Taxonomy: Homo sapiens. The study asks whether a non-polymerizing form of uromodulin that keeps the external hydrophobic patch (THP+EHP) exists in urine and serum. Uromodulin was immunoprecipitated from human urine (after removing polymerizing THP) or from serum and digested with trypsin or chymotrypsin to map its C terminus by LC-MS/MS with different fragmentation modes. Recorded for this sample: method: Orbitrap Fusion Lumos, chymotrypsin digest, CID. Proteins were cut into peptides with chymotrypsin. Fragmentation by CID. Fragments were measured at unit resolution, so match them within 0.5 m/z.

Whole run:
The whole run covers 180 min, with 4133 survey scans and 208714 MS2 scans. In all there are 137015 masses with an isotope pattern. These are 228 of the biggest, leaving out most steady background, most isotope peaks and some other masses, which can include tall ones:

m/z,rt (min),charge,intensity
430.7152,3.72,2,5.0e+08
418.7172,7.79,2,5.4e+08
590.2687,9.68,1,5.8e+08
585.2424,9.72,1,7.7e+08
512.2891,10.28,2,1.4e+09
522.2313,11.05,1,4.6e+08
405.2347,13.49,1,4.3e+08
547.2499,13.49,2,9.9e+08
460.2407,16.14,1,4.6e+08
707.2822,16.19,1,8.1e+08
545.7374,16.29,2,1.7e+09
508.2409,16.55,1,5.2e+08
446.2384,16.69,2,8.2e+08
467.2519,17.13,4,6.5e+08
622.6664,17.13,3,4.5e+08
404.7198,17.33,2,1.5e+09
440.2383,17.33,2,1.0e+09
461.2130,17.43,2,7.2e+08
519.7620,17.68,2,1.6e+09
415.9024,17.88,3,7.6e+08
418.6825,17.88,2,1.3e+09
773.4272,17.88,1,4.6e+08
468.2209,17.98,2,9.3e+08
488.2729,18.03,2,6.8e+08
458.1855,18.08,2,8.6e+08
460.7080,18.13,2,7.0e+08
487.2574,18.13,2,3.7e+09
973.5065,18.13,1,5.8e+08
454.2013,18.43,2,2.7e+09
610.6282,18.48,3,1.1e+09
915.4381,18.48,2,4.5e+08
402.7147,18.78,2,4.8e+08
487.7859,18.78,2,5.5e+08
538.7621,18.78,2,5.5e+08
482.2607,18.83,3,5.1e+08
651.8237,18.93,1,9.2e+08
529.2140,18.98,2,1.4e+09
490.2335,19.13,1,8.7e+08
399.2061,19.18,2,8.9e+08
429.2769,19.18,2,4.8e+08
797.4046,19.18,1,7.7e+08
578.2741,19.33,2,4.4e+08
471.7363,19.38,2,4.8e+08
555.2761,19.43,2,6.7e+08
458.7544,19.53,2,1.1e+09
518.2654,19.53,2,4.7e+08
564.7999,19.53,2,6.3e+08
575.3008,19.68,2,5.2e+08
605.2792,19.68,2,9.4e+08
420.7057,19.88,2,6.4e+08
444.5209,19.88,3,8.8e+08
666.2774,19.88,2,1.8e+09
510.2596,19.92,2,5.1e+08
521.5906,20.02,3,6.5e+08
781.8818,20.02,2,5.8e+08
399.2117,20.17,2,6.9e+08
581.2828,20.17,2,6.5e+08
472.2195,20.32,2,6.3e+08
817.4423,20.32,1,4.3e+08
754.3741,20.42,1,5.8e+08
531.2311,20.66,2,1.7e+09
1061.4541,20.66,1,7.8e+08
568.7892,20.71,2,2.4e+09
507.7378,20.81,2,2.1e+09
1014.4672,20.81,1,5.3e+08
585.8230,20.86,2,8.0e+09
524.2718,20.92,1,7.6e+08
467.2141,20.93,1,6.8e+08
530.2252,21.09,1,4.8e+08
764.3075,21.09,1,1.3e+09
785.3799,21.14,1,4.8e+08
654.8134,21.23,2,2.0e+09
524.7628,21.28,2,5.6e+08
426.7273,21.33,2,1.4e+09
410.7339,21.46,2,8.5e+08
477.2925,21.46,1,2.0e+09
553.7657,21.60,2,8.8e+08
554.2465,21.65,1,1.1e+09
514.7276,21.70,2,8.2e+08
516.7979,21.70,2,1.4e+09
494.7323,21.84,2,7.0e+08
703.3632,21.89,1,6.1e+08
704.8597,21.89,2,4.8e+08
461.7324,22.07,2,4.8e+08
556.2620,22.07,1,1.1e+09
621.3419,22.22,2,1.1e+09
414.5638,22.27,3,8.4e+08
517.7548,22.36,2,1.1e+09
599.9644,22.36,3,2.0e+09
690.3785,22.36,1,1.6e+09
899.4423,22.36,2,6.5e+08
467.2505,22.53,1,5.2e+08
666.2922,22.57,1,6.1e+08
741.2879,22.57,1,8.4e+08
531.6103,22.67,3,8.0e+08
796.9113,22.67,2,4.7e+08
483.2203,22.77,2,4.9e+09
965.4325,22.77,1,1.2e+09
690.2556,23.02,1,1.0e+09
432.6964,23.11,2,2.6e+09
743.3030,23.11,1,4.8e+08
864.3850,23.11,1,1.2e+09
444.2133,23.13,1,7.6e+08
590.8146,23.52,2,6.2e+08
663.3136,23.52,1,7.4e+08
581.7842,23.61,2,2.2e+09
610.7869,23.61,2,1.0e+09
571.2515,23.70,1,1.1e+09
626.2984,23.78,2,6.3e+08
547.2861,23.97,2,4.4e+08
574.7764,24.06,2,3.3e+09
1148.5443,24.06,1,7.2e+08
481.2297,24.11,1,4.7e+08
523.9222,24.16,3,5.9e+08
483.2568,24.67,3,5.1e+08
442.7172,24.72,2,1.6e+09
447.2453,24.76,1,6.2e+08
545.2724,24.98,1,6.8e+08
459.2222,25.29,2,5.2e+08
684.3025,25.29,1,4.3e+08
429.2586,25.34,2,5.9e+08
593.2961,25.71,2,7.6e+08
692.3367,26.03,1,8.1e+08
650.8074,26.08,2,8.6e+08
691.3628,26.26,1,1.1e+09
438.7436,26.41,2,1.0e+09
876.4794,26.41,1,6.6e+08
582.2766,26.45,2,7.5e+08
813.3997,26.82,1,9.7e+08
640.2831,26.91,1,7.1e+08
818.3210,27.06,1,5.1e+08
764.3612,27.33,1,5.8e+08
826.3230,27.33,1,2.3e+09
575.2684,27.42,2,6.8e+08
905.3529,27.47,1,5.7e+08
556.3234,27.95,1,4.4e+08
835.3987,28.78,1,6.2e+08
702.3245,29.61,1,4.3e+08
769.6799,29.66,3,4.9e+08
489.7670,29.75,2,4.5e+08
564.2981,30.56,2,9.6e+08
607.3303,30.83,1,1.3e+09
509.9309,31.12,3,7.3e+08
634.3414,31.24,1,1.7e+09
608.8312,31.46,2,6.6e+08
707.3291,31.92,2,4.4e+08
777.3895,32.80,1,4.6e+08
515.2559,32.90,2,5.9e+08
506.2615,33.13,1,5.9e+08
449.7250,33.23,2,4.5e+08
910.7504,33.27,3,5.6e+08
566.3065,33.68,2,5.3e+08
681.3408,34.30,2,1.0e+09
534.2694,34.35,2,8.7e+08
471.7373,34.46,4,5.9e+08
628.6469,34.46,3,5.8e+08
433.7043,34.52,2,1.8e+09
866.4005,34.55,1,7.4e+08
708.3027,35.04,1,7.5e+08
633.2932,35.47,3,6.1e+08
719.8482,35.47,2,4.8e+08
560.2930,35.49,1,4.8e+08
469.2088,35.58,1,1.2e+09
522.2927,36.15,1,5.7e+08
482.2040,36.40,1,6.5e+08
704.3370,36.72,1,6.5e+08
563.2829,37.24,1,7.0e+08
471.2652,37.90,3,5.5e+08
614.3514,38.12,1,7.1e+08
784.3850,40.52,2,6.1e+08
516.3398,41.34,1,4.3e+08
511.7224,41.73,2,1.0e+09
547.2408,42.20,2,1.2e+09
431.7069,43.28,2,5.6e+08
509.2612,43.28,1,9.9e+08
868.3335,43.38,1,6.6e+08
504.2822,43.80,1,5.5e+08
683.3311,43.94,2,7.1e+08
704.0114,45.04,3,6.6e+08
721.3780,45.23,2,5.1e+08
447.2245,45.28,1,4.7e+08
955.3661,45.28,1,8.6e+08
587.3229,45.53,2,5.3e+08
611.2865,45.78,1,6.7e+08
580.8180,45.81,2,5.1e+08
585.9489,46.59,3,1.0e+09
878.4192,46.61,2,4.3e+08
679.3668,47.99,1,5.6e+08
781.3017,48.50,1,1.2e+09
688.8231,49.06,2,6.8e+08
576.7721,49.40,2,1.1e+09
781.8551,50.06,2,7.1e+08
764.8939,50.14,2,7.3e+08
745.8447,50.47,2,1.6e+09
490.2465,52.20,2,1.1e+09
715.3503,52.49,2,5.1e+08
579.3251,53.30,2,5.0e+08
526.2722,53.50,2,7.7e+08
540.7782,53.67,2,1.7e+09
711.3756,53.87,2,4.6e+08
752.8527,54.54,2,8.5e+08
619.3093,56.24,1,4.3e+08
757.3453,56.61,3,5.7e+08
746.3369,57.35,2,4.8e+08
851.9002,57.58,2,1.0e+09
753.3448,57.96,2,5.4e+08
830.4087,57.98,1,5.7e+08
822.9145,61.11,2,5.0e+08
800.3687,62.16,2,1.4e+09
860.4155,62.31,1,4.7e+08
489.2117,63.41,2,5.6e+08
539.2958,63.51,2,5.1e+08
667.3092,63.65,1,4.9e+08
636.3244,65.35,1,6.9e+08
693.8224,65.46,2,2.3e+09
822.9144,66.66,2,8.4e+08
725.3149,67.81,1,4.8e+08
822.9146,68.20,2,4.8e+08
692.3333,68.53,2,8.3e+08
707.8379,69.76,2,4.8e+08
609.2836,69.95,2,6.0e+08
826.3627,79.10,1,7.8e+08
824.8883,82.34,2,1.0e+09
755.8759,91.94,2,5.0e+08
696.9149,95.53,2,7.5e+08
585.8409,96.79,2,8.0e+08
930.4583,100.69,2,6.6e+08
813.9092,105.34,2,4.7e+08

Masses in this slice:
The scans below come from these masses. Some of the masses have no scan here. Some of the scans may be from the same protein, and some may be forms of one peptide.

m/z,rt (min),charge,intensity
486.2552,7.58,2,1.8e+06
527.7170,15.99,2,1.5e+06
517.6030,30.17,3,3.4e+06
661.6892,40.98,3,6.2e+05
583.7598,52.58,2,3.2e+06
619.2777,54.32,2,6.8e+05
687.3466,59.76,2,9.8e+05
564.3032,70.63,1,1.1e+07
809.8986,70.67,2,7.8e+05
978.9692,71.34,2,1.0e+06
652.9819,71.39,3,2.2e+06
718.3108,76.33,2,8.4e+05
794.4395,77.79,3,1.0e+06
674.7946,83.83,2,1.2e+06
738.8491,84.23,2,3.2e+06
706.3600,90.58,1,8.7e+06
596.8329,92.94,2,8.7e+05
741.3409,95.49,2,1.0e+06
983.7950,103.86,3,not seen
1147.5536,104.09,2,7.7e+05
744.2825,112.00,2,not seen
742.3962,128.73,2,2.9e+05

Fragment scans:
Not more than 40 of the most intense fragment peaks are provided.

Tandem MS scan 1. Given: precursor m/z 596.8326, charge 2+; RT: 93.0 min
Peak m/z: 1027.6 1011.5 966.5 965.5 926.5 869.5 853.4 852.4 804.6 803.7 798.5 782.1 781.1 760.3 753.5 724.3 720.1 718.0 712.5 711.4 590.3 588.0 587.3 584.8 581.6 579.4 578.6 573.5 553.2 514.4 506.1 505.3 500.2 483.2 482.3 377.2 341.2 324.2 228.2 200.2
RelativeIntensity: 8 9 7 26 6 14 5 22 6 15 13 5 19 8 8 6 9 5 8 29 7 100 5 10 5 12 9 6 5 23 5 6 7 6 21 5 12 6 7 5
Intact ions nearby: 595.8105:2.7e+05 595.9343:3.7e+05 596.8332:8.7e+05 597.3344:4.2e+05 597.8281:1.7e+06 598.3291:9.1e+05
First choice: NLIKEISAGTF [99%]
Protein: SLIT and NTRK-like protein 4 (SLITRK4, Q8IW52)
Fragment annotation: 200.2 a2, 228.2 b2, 341.2 b3, 377.2 y4-H2O, 482.3 y5, 514.4 b10²⁺, 588.0 parent-H2O²⁺, 711.4 b6, 712.5 b6 isotope, 724.3 y7, 798.5 b7, 852.4 y8, 853.4 y8 isotope, 869.5 b8, 926.5 b9, 965.5 y9, 966.5 y9 isotope, 1027.6 b10

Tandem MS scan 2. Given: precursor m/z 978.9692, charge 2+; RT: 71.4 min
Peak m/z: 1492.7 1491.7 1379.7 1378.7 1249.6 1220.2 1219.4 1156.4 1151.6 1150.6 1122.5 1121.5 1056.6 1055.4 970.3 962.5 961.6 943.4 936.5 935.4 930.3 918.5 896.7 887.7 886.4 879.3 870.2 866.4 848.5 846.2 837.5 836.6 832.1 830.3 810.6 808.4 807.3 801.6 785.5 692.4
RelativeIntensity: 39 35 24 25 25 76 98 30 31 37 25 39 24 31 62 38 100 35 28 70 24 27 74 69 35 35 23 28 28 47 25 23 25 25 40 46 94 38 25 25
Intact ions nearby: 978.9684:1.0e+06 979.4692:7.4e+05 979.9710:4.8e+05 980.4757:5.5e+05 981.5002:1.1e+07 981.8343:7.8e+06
First choice: RNEEYN(deam)KSVQEIQATF [90%] / RN(deam)EEYNKSVQEIQATF [5%]
The peaks do not settle the modification site.
Protein: Alpha-1-acid glycoprotein 1 (ORM1, P02763) (or a close relative)
Fragment annotation under the best match: 692.4 b5, 807.3 b6, 808.4 b6 isotope, 810.6 b13²⁺, 836.6 y7, 896.7 b15²⁺, 918.5 b7-NH3 or y8-NH3, 935.4 b7 or y8, 970.3 parent-H2O²⁺, 1121.5 b9, 1122.5 b9 isotope, 1150.6 y10, 1151.6 y10 isotope, 1249.6 b10, 1378.7 b11, 1379.7 b11 isotope, 1491.7 b12, 1492.7 b12 isotope

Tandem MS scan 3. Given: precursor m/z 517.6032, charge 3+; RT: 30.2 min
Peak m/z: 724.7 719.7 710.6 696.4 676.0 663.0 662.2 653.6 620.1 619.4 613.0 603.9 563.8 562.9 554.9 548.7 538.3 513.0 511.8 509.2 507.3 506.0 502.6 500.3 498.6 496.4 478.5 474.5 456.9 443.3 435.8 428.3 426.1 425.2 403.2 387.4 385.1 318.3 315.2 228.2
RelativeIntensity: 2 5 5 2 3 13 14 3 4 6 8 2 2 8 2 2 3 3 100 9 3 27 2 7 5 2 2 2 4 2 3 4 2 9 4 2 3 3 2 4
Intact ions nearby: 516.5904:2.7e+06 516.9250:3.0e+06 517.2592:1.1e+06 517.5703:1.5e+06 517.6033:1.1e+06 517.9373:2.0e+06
First choice: LNVQREN(deam)GTISRY [95%]
Protein: Alpha-1-acid glycoprotein 1 (ORM1, P02763)
Fragment annotation: 228.2 b2, 425.2 y3, 426.1 y3 isotope, 428.3 b7²⁺, 456.9 b8²⁺, 507.3 b9²⁺, 511.8 parent-H2O³⁺, 538.3 y4, 613.0 y10²⁺, 662.2 y11²⁺, 696.4 y6

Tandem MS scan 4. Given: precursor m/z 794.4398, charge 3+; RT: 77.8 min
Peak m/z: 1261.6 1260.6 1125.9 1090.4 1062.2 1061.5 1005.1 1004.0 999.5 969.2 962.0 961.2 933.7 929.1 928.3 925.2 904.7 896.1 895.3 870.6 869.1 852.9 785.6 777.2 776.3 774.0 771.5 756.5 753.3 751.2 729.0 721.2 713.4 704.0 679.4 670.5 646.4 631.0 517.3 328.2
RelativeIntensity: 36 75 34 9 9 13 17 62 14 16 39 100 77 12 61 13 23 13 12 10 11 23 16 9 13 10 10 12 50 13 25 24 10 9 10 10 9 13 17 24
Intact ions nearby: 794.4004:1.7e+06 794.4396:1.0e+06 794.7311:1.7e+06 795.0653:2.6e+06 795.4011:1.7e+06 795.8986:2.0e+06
First choice: TTGLEAPRDLEAKEVTPRTALL [90%]
Protein: Tenascin-X (TNXB, P22105)
Fragment annotation: 670.5 y6 or b7, 713.4 b20³⁺, 721.2 y13²⁺, 756.5 b14²⁺, 771.5 y7, 870.6 y8, 896.1 b17-H2O²⁺ or y16-H2O²⁺, 999.5 y9, 1061.5 y19²⁺, 1090.4 y20²⁺, 1125.9 b21²⁺

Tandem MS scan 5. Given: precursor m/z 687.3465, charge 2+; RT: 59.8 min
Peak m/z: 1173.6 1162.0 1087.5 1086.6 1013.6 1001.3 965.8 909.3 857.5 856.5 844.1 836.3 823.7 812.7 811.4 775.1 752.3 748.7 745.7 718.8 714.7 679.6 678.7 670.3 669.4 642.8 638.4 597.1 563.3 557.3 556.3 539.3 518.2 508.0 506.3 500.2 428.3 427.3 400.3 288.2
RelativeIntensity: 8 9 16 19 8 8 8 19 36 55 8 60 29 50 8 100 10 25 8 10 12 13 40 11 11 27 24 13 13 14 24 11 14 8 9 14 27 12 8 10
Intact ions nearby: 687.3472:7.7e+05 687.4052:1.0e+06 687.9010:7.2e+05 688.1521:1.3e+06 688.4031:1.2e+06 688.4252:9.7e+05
First choice: TWTEPPVRPAGY [90%]
Protein: Tenascin-X (TNXB, P22105)
Fragment annotation: 288.2 b2, 500.2 b4-H2O, 518.2 b4, 563.3 y5, 597.1 b11²⁺ or b5-H2O, 678.7 parent-H2O²⁺, 811.4 b7, 856.5 y8, 857.5 y8 isotope, 1086.6 y10, 1087.5 y10 isotope

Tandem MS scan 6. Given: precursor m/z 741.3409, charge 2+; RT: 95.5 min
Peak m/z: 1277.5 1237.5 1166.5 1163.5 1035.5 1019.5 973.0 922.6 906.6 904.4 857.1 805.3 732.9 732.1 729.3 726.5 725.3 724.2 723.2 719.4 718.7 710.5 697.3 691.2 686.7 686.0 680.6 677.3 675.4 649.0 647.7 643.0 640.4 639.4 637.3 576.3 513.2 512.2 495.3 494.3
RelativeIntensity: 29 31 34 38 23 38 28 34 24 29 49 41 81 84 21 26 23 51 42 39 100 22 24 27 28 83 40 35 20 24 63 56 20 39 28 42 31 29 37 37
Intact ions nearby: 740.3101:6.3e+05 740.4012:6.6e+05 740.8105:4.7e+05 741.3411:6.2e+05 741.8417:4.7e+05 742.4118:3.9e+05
First choice: MLAFDVNDEKNW [99%]
Protein: Alpha-1-acid glycoprotein 1 (ORM1, P02763)
Fragment annotation: 576.3 y4, 639.4 b11²⁺, 677.3 b6, 691.2 y5, 732.1 parent-H2O²⁺, 805.3 y6, 904.4 y7, 1019.5 y8, 1035.5 b9, 1163.5 b10, 1166.5 y9, 1237.5 y10, 1277.5 b11

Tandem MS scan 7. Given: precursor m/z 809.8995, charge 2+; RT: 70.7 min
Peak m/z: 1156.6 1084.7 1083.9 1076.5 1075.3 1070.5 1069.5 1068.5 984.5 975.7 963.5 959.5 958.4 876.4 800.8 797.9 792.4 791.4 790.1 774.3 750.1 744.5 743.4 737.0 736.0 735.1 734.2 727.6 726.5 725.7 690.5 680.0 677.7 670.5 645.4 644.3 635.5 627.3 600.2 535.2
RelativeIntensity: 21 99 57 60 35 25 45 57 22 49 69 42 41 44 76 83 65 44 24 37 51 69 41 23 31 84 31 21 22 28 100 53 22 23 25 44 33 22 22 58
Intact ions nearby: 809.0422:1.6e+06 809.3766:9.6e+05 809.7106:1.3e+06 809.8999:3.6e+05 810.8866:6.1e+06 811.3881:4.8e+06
First choice: DSVQIISGDTEEGRL [90%]
Protein: Complement C1s subcomponent (C1S, P09871)
Fragment annotation: 743.4 b7, 800.8 parent-H2O²⁺, 876.4 y8, 963.5 y9, 1076.5 y10

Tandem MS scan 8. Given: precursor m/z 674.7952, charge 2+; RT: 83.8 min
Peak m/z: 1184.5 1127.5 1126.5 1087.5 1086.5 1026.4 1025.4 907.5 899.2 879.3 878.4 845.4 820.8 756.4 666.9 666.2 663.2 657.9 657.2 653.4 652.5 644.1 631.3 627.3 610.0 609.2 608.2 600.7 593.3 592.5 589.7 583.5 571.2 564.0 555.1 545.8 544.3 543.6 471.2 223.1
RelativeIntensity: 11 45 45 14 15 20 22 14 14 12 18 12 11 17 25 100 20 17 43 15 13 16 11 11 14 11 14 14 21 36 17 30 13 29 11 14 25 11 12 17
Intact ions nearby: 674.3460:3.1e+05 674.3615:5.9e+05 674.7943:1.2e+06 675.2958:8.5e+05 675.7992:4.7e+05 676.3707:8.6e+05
First choice: DFSNEERFTGF [99%]
Protein: Complement C1s subcomponent (C1S, P09871) (or a close relative)
Fragment annotation: 223.1 y2, 471.2 y4, 592.5 b10²⁺, 627.3 y5, 666.2 parent-H2O²⁺, 756.4 y6, 878.4 b7, 879.3 b7 isotope, 1025.4 b8, 1086.5 y9, 1126.5 b9

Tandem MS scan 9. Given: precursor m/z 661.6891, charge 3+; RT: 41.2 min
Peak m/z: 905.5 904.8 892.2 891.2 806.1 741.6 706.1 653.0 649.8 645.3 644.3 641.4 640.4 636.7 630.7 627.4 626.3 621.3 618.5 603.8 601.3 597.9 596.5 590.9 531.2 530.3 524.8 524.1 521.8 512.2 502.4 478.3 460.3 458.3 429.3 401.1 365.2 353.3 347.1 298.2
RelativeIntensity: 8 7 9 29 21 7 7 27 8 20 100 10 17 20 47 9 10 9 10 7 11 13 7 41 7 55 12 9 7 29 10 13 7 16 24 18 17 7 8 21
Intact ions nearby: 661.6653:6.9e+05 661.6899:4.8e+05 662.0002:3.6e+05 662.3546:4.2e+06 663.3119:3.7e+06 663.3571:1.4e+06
Relative to scan 4, this peptide measures about 398.25 Da lighter. Moved by the same mass, divided by the ion's charge: scan 4's y9 to 601.3 (y5 here), y13²⁺ to 521.8 (y9²⁺ here), y20²⁺ to 891.2 (y16²⁺ here).
First choice: TTGLEAPRDLEAKEVTPR [99%]
Protein: Tenascin-X (TNXB, P22105)
Fragment annotation: 502.4 b5, 521.8 y9²⁺, 601.3 y5, 603.8 b17³⁺, 706.1 y12²⁺, 741.6 y13²⁺, 806.1 y14²⁺ or b15²⁺, 891.2 y16²⁺, 904.8 b17²⁺

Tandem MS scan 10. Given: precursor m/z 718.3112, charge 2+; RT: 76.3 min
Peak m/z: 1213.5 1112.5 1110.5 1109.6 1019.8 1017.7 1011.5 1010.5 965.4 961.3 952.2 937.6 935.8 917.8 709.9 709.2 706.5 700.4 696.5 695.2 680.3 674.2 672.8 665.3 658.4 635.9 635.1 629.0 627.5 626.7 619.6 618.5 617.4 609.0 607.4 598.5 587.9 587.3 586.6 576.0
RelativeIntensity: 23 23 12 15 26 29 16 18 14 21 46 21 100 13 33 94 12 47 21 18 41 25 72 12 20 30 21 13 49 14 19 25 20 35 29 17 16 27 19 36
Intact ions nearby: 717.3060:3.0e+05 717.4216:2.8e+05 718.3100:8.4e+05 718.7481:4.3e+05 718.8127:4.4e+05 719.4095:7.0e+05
Against scan 8, the neutral mass is about 87.03 Da heavier. Shared peaks include scan 8's y5. Moved by the same mass, divided by the ion's charge: that scan's b7 to 965.4 (b8 here), b8 to 1112.5 (b9 here), b9 to 1213.5 (b10 here), b10²⁺ to 635.9 (b11²⁺ here).
First choice: SDFSNEERFTGF [99%]
Protein: Complement C1s subcomponent (C1S, P09871) (or a close relative)
Fragment annotation: 617.4 y10²⁺, 627.5 y5, 635.9 b11²⁺, 680.3 b6, 709.2 parent-H2O²⁺, 965.4 b8, 1112.5 b9, 1213.5 b10

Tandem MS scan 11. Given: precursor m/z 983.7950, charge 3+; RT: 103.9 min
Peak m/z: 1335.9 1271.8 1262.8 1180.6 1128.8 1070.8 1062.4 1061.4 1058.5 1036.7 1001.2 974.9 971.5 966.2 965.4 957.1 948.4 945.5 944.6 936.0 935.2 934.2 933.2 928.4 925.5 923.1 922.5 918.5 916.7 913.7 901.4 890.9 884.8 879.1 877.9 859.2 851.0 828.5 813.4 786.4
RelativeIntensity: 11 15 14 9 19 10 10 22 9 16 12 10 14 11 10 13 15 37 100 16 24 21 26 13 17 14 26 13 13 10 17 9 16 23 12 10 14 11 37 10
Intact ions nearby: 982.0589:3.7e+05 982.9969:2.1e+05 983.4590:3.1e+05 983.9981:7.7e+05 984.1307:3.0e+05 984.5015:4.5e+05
First choice: KC(cam)QPVDC(cam)GIPESIENGKVEDPESTLF isolated at M+1 [60%]
Protein: Complement C1s subcomponent (C1S, P09871), if the peptide is right
Fragment annotation: 957.1 b17²⁺, 1036.7 y9, 1058.5 b9, 1128.8 b20²⁺, 1335.9 b24²⁺ or y12

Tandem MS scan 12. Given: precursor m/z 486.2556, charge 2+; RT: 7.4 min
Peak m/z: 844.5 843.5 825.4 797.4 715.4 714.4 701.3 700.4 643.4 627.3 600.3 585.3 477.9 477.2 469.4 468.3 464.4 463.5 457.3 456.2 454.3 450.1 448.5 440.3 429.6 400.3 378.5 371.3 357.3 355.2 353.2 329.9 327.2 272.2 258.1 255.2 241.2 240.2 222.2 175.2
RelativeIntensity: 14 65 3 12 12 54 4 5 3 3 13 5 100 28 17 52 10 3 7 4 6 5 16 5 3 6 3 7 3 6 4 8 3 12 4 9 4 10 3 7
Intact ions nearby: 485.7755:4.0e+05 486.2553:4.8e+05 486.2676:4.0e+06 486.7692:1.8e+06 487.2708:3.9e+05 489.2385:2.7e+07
First choice: KDRDGRPQ [45%] / ARTEGGQPR [25%]
More than one sequence is compatible with the scan.
Protein: Tenascin-X (TNXB, P22105), if the peptide is right
Fragment annotation under the best match: 440.3 y4-NH3, 457.3 y4, 477.2 parent-H2O²⁺, 843.5 y7, 844.5 y7 isotope

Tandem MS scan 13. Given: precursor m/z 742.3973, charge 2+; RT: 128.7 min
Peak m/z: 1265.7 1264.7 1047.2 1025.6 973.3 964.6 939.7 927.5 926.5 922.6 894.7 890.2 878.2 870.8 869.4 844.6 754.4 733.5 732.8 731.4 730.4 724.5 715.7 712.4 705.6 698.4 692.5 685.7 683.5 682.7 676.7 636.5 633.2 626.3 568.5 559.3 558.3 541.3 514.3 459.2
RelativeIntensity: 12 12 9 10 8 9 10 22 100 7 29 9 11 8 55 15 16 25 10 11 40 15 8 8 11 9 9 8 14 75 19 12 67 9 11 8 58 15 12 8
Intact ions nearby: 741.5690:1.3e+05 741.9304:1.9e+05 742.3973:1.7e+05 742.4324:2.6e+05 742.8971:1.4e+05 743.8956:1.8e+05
First choice: C(cam)ANLVPVPITN(deam)ATL [85%]
Protein: Alpha-1-acid glycoprotein 1 (ORM1, P02763) (or a close relative)
Fragment annotation: 459.2 b4, 541.3 b5-NH3, 558.3 b5, 559.3 b5 isotope, 633.2 y6, 712.4 y7-H2O, 730.4 y7, 731.4 y7 isotope, 733.5 parent-H2O²⁺, 754.4 b7, 926.5 y9, 927.5 y9 isotope, 964.6 b9, 1025.6 y10

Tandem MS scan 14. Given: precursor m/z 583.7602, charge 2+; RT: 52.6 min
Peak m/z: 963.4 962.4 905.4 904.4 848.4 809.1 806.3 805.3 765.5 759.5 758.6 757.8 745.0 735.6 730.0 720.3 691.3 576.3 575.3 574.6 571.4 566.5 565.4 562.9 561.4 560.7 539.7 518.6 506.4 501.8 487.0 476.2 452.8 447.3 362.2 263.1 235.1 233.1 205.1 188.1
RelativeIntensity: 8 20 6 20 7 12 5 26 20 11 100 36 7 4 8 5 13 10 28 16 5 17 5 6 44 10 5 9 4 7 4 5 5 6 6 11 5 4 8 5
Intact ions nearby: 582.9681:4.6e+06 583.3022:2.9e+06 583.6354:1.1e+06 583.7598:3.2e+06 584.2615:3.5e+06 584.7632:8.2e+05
Against scan 6, this peptide measures about 315.16 Da lighter. The peaks in common include scan 6's y4, y5, y6 and y7. Moved by the same mass: that scan's b6 to 362.2 (b3 here), b9 to 720.3 (b6 here), b10 to 848.4 (b7 here), b11 to 962.4 (b8 here).
First choice: FDVNDEKNW [99%]
Protein: Alpha-1-acid glycoprotein 1 (ORM1, P02763)
Fragment annotation: 188.1 y1-NH3, 205.1 y1, 235.1 a2, 263.1 b2, 362.2 b3, 447.3 y3, 452.8 y7²⁺, 476.2 b4, 574.6 parent-H2O²⁺, 576.3 y4, 691.3 y5, 720.3 b6, 805.3 y6, 806.3 y6 isotope, 848.4 b7, 904.4 y7, 905.4 y7 isotope, 962.4 b8, 963.4 b8 isotope

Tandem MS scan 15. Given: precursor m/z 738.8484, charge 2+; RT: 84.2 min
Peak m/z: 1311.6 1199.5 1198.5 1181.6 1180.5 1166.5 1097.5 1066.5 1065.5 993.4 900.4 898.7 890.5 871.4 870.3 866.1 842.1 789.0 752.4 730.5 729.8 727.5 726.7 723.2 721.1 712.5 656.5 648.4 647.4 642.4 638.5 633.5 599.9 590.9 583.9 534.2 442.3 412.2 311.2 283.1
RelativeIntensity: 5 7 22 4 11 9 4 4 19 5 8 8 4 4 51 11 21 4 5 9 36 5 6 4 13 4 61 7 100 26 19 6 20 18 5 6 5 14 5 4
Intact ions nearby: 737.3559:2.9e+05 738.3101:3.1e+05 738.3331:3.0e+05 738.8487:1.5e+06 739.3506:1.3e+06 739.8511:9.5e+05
First choice: YFTPN(deam)KTEDTIF [95%]
Protein: Alpha-1-acid glycoprotein 1 (ORM1, P02763) (or a close relative)
Fragment annotation: 283.1 a2, 311.2 b2, 412.2 b3, 583.9 y10²⁺, 590.9 b10-H2O²⁺, 599.9 b10²⁺, 647.4 b11-H2O²⁺, 656.5 b11²⁺, 729.8 parent-H2O²⁺, 752.4 b6, 1065.5 y9, 1066.5 y9 isotope, 1097.5 b9, 1166.5 y10, 1180.5 b10-H2O, 1198.5 b10, 1199.5 b10 isotope, 1311.6 b11

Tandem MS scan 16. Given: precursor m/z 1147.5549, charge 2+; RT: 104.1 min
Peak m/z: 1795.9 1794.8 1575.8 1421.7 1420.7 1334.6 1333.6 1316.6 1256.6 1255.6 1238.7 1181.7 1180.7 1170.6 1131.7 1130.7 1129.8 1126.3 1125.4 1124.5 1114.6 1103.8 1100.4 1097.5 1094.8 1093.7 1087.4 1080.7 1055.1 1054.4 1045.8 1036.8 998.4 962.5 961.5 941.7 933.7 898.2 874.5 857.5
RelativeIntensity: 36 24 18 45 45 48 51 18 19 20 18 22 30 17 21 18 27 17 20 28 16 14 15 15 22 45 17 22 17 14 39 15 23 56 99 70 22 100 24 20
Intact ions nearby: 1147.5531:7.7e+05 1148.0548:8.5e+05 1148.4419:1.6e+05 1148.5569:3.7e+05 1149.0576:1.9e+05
First choice: GEILSPNYPQAYPSEVEKSW [90%]
Protein: Complement C1s subcomponent (C1S, P09871)
Fragment annotation: 857.5 b8-NH3, 874.5 b8, 898.2 y15²⁺, 941.7 y16²⁺, 961.5 y8, 962.5 y8 isotope, 1045.8 b19²⁺ or y18-H2O²⁺, 1054.4 y18²⁺, 1124.5 y9, 1125.4 y9 isotope, 1170.6 b11, 1316.6 b12-NH3, 1333.6 b12, 1334.6 b12 isotope, 1420.7 y12, 1421.7 y12 isotope, 1794.8 y15

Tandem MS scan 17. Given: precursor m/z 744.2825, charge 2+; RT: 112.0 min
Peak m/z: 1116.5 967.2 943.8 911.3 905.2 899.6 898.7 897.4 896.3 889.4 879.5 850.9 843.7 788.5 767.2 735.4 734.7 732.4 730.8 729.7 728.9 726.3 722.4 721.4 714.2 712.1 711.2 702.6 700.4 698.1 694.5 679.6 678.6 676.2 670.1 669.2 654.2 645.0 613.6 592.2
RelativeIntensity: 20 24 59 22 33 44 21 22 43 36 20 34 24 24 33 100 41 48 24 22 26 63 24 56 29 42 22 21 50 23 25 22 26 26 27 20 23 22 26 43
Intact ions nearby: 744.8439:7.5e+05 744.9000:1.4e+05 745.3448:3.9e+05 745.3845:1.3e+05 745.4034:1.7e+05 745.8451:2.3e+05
First choice: NVFC(cam)DMETDGGGW [90%]
Protein: Tenascin-X (TNXB, P22105)
Fragment annotation: 592.2 y6, 721.4 y7, 722.4 y7 isotope, 735.4 parent-H2O²⁺, 767.2 b6, 896.3 b7, 897.4 b7 isotope, 967.2 y9

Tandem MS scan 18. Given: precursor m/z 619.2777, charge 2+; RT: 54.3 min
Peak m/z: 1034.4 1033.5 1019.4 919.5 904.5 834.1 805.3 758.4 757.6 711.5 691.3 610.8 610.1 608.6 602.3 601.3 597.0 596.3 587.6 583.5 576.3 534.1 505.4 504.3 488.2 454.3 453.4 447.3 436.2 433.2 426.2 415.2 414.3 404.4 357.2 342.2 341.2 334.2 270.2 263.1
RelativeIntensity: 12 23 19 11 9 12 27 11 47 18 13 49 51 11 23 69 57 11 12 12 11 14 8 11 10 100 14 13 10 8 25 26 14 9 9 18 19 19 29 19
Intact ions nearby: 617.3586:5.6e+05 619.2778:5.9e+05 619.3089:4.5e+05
Relative to scan 14, the neutral mass is about 71.03 Da heavier. Recurring here: scan 14's y3, y4, y5, y6 and y7. Shifted by that mass: that scan's b2 to 334.2 (b3 here), b3 to 433.2 (b4 here), b7 to 919.5 (b8 here), b8 to 1033.5 (b9 here).
First choice: AFDVNDEKNW [99%]
Protein: Alpha-1-acid glycoprotein 1 (ORM1, P02763)
Fragment annotation: 334.2 b3, 415.2 b4-H2O, 433.2 b4, 447.3 y3, 576.3 y4, 610.1 parent-H2O²⁺, 691.3 y5, 805.3 y6, 904.5 y7, 919.5 b8, 1019.4 y8, 1033.5 b9, 1034.4 b9 isotope

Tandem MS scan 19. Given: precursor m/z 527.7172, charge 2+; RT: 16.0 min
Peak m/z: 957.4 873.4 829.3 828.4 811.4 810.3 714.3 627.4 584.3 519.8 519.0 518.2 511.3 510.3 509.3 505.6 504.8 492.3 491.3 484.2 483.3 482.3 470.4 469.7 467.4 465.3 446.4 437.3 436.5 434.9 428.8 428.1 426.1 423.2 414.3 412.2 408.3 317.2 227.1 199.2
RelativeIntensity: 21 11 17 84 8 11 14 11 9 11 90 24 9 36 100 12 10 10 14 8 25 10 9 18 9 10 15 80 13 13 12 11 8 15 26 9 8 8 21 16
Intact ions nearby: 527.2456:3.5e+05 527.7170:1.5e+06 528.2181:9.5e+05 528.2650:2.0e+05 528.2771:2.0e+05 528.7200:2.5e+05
First choice: PENSRC(cam)EY [99%]
Protein: Complement C1s subcomponent (C1S, P09871)
Fragment annotation: 199.2 a2, 227.1 b2, 437.3 b7²⁺, 519.0 parent-H2O²⁺, 584.3 b5, 627.4 y4, 714.3 y5, 810.3 y6-H2O, 828.4 y6, 829.3 y6 isotope, 873.4 b7, 957.4 y7

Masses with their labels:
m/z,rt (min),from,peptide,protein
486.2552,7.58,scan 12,KDRDGRPQ (only a guess),"TNXB, if the peptide is right"
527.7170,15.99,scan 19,PENSRC(cam)EY,C1S
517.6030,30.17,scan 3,LNVQREN(deam)GTISRY,ORM1
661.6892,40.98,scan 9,TTGLEAPRDLEAKEVTPR,TNXB
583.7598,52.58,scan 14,FDVNDEKNW,ORM1
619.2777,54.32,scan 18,AFDVNDEKNW,ORM1
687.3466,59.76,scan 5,TWTEPPVRPAGY,TNXB
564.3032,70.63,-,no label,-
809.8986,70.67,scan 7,DSVQIISGDTEEGRL,C1S
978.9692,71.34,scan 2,RNEEYN(deam)KSVQEIQATF (site uncertain),ORM1 (or a close relative)
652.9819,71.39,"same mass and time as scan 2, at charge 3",RNEEYN(deam)KSVQEIQATF (site uncertain),ORM1 (or a close relative)
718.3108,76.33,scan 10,SDFSNEERFTGF,C1S (or a close relative)
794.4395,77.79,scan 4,TTGLEAPRDLEAKEVTPRTALL,TNXB
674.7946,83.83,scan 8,DFSNEERFTGF,C1S (or a close relative)
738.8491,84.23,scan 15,YFTPN(deam)KTEDTIF,ORM1 (or a close relative)
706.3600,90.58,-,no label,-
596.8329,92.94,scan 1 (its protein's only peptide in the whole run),NLIKEISAGTF,SLITRK4 (rests on one peptide)
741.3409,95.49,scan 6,MLAFDVNDEKNW,ORM1
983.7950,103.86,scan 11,KC(cam)QPVDC(cam)GIPESIENGKVEDPESTLF isolated at M+1 (uncertain),"C1S, if the peptide is right"
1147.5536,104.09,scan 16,GEILSPNYPQAYPSEVEKSW,C1S
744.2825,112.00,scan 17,NVFC(cam)DMETDGGGW,TNXB
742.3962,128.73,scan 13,C(cam)ANLVPVPITN(deam)ATL,ORM1 (or a close relative)

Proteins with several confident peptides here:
- Scans 2, 3, 6, 13, 14, 15 and 18: 7 peptides of Alpha-1-acid glycoprotein 1 (ORM1, P02763). These scans cover residues 23-36, 51-66, 68-79, 97-109 and 129-140 of its 201 residues. 3 of the peptides could also come from a close relative.
- Scans 4, 5, 9 and 17: 4 peptides of Tenascin-X (TNXB, P22105). These scans cover residues 3930-3963 and 4057-4069 of its 4244 residues. Scan 12 may belong here too.
- Scans 7, 8, 10, 16 and 19: 5 peptides of Complement C1s subcomponent (C1S, P09871). These scans cover residues 21-40, 68-82, 112-123 and 197-204 of its 688 residues. 2 of the peptides could also come from a close relative. Scan 11 may belong here too.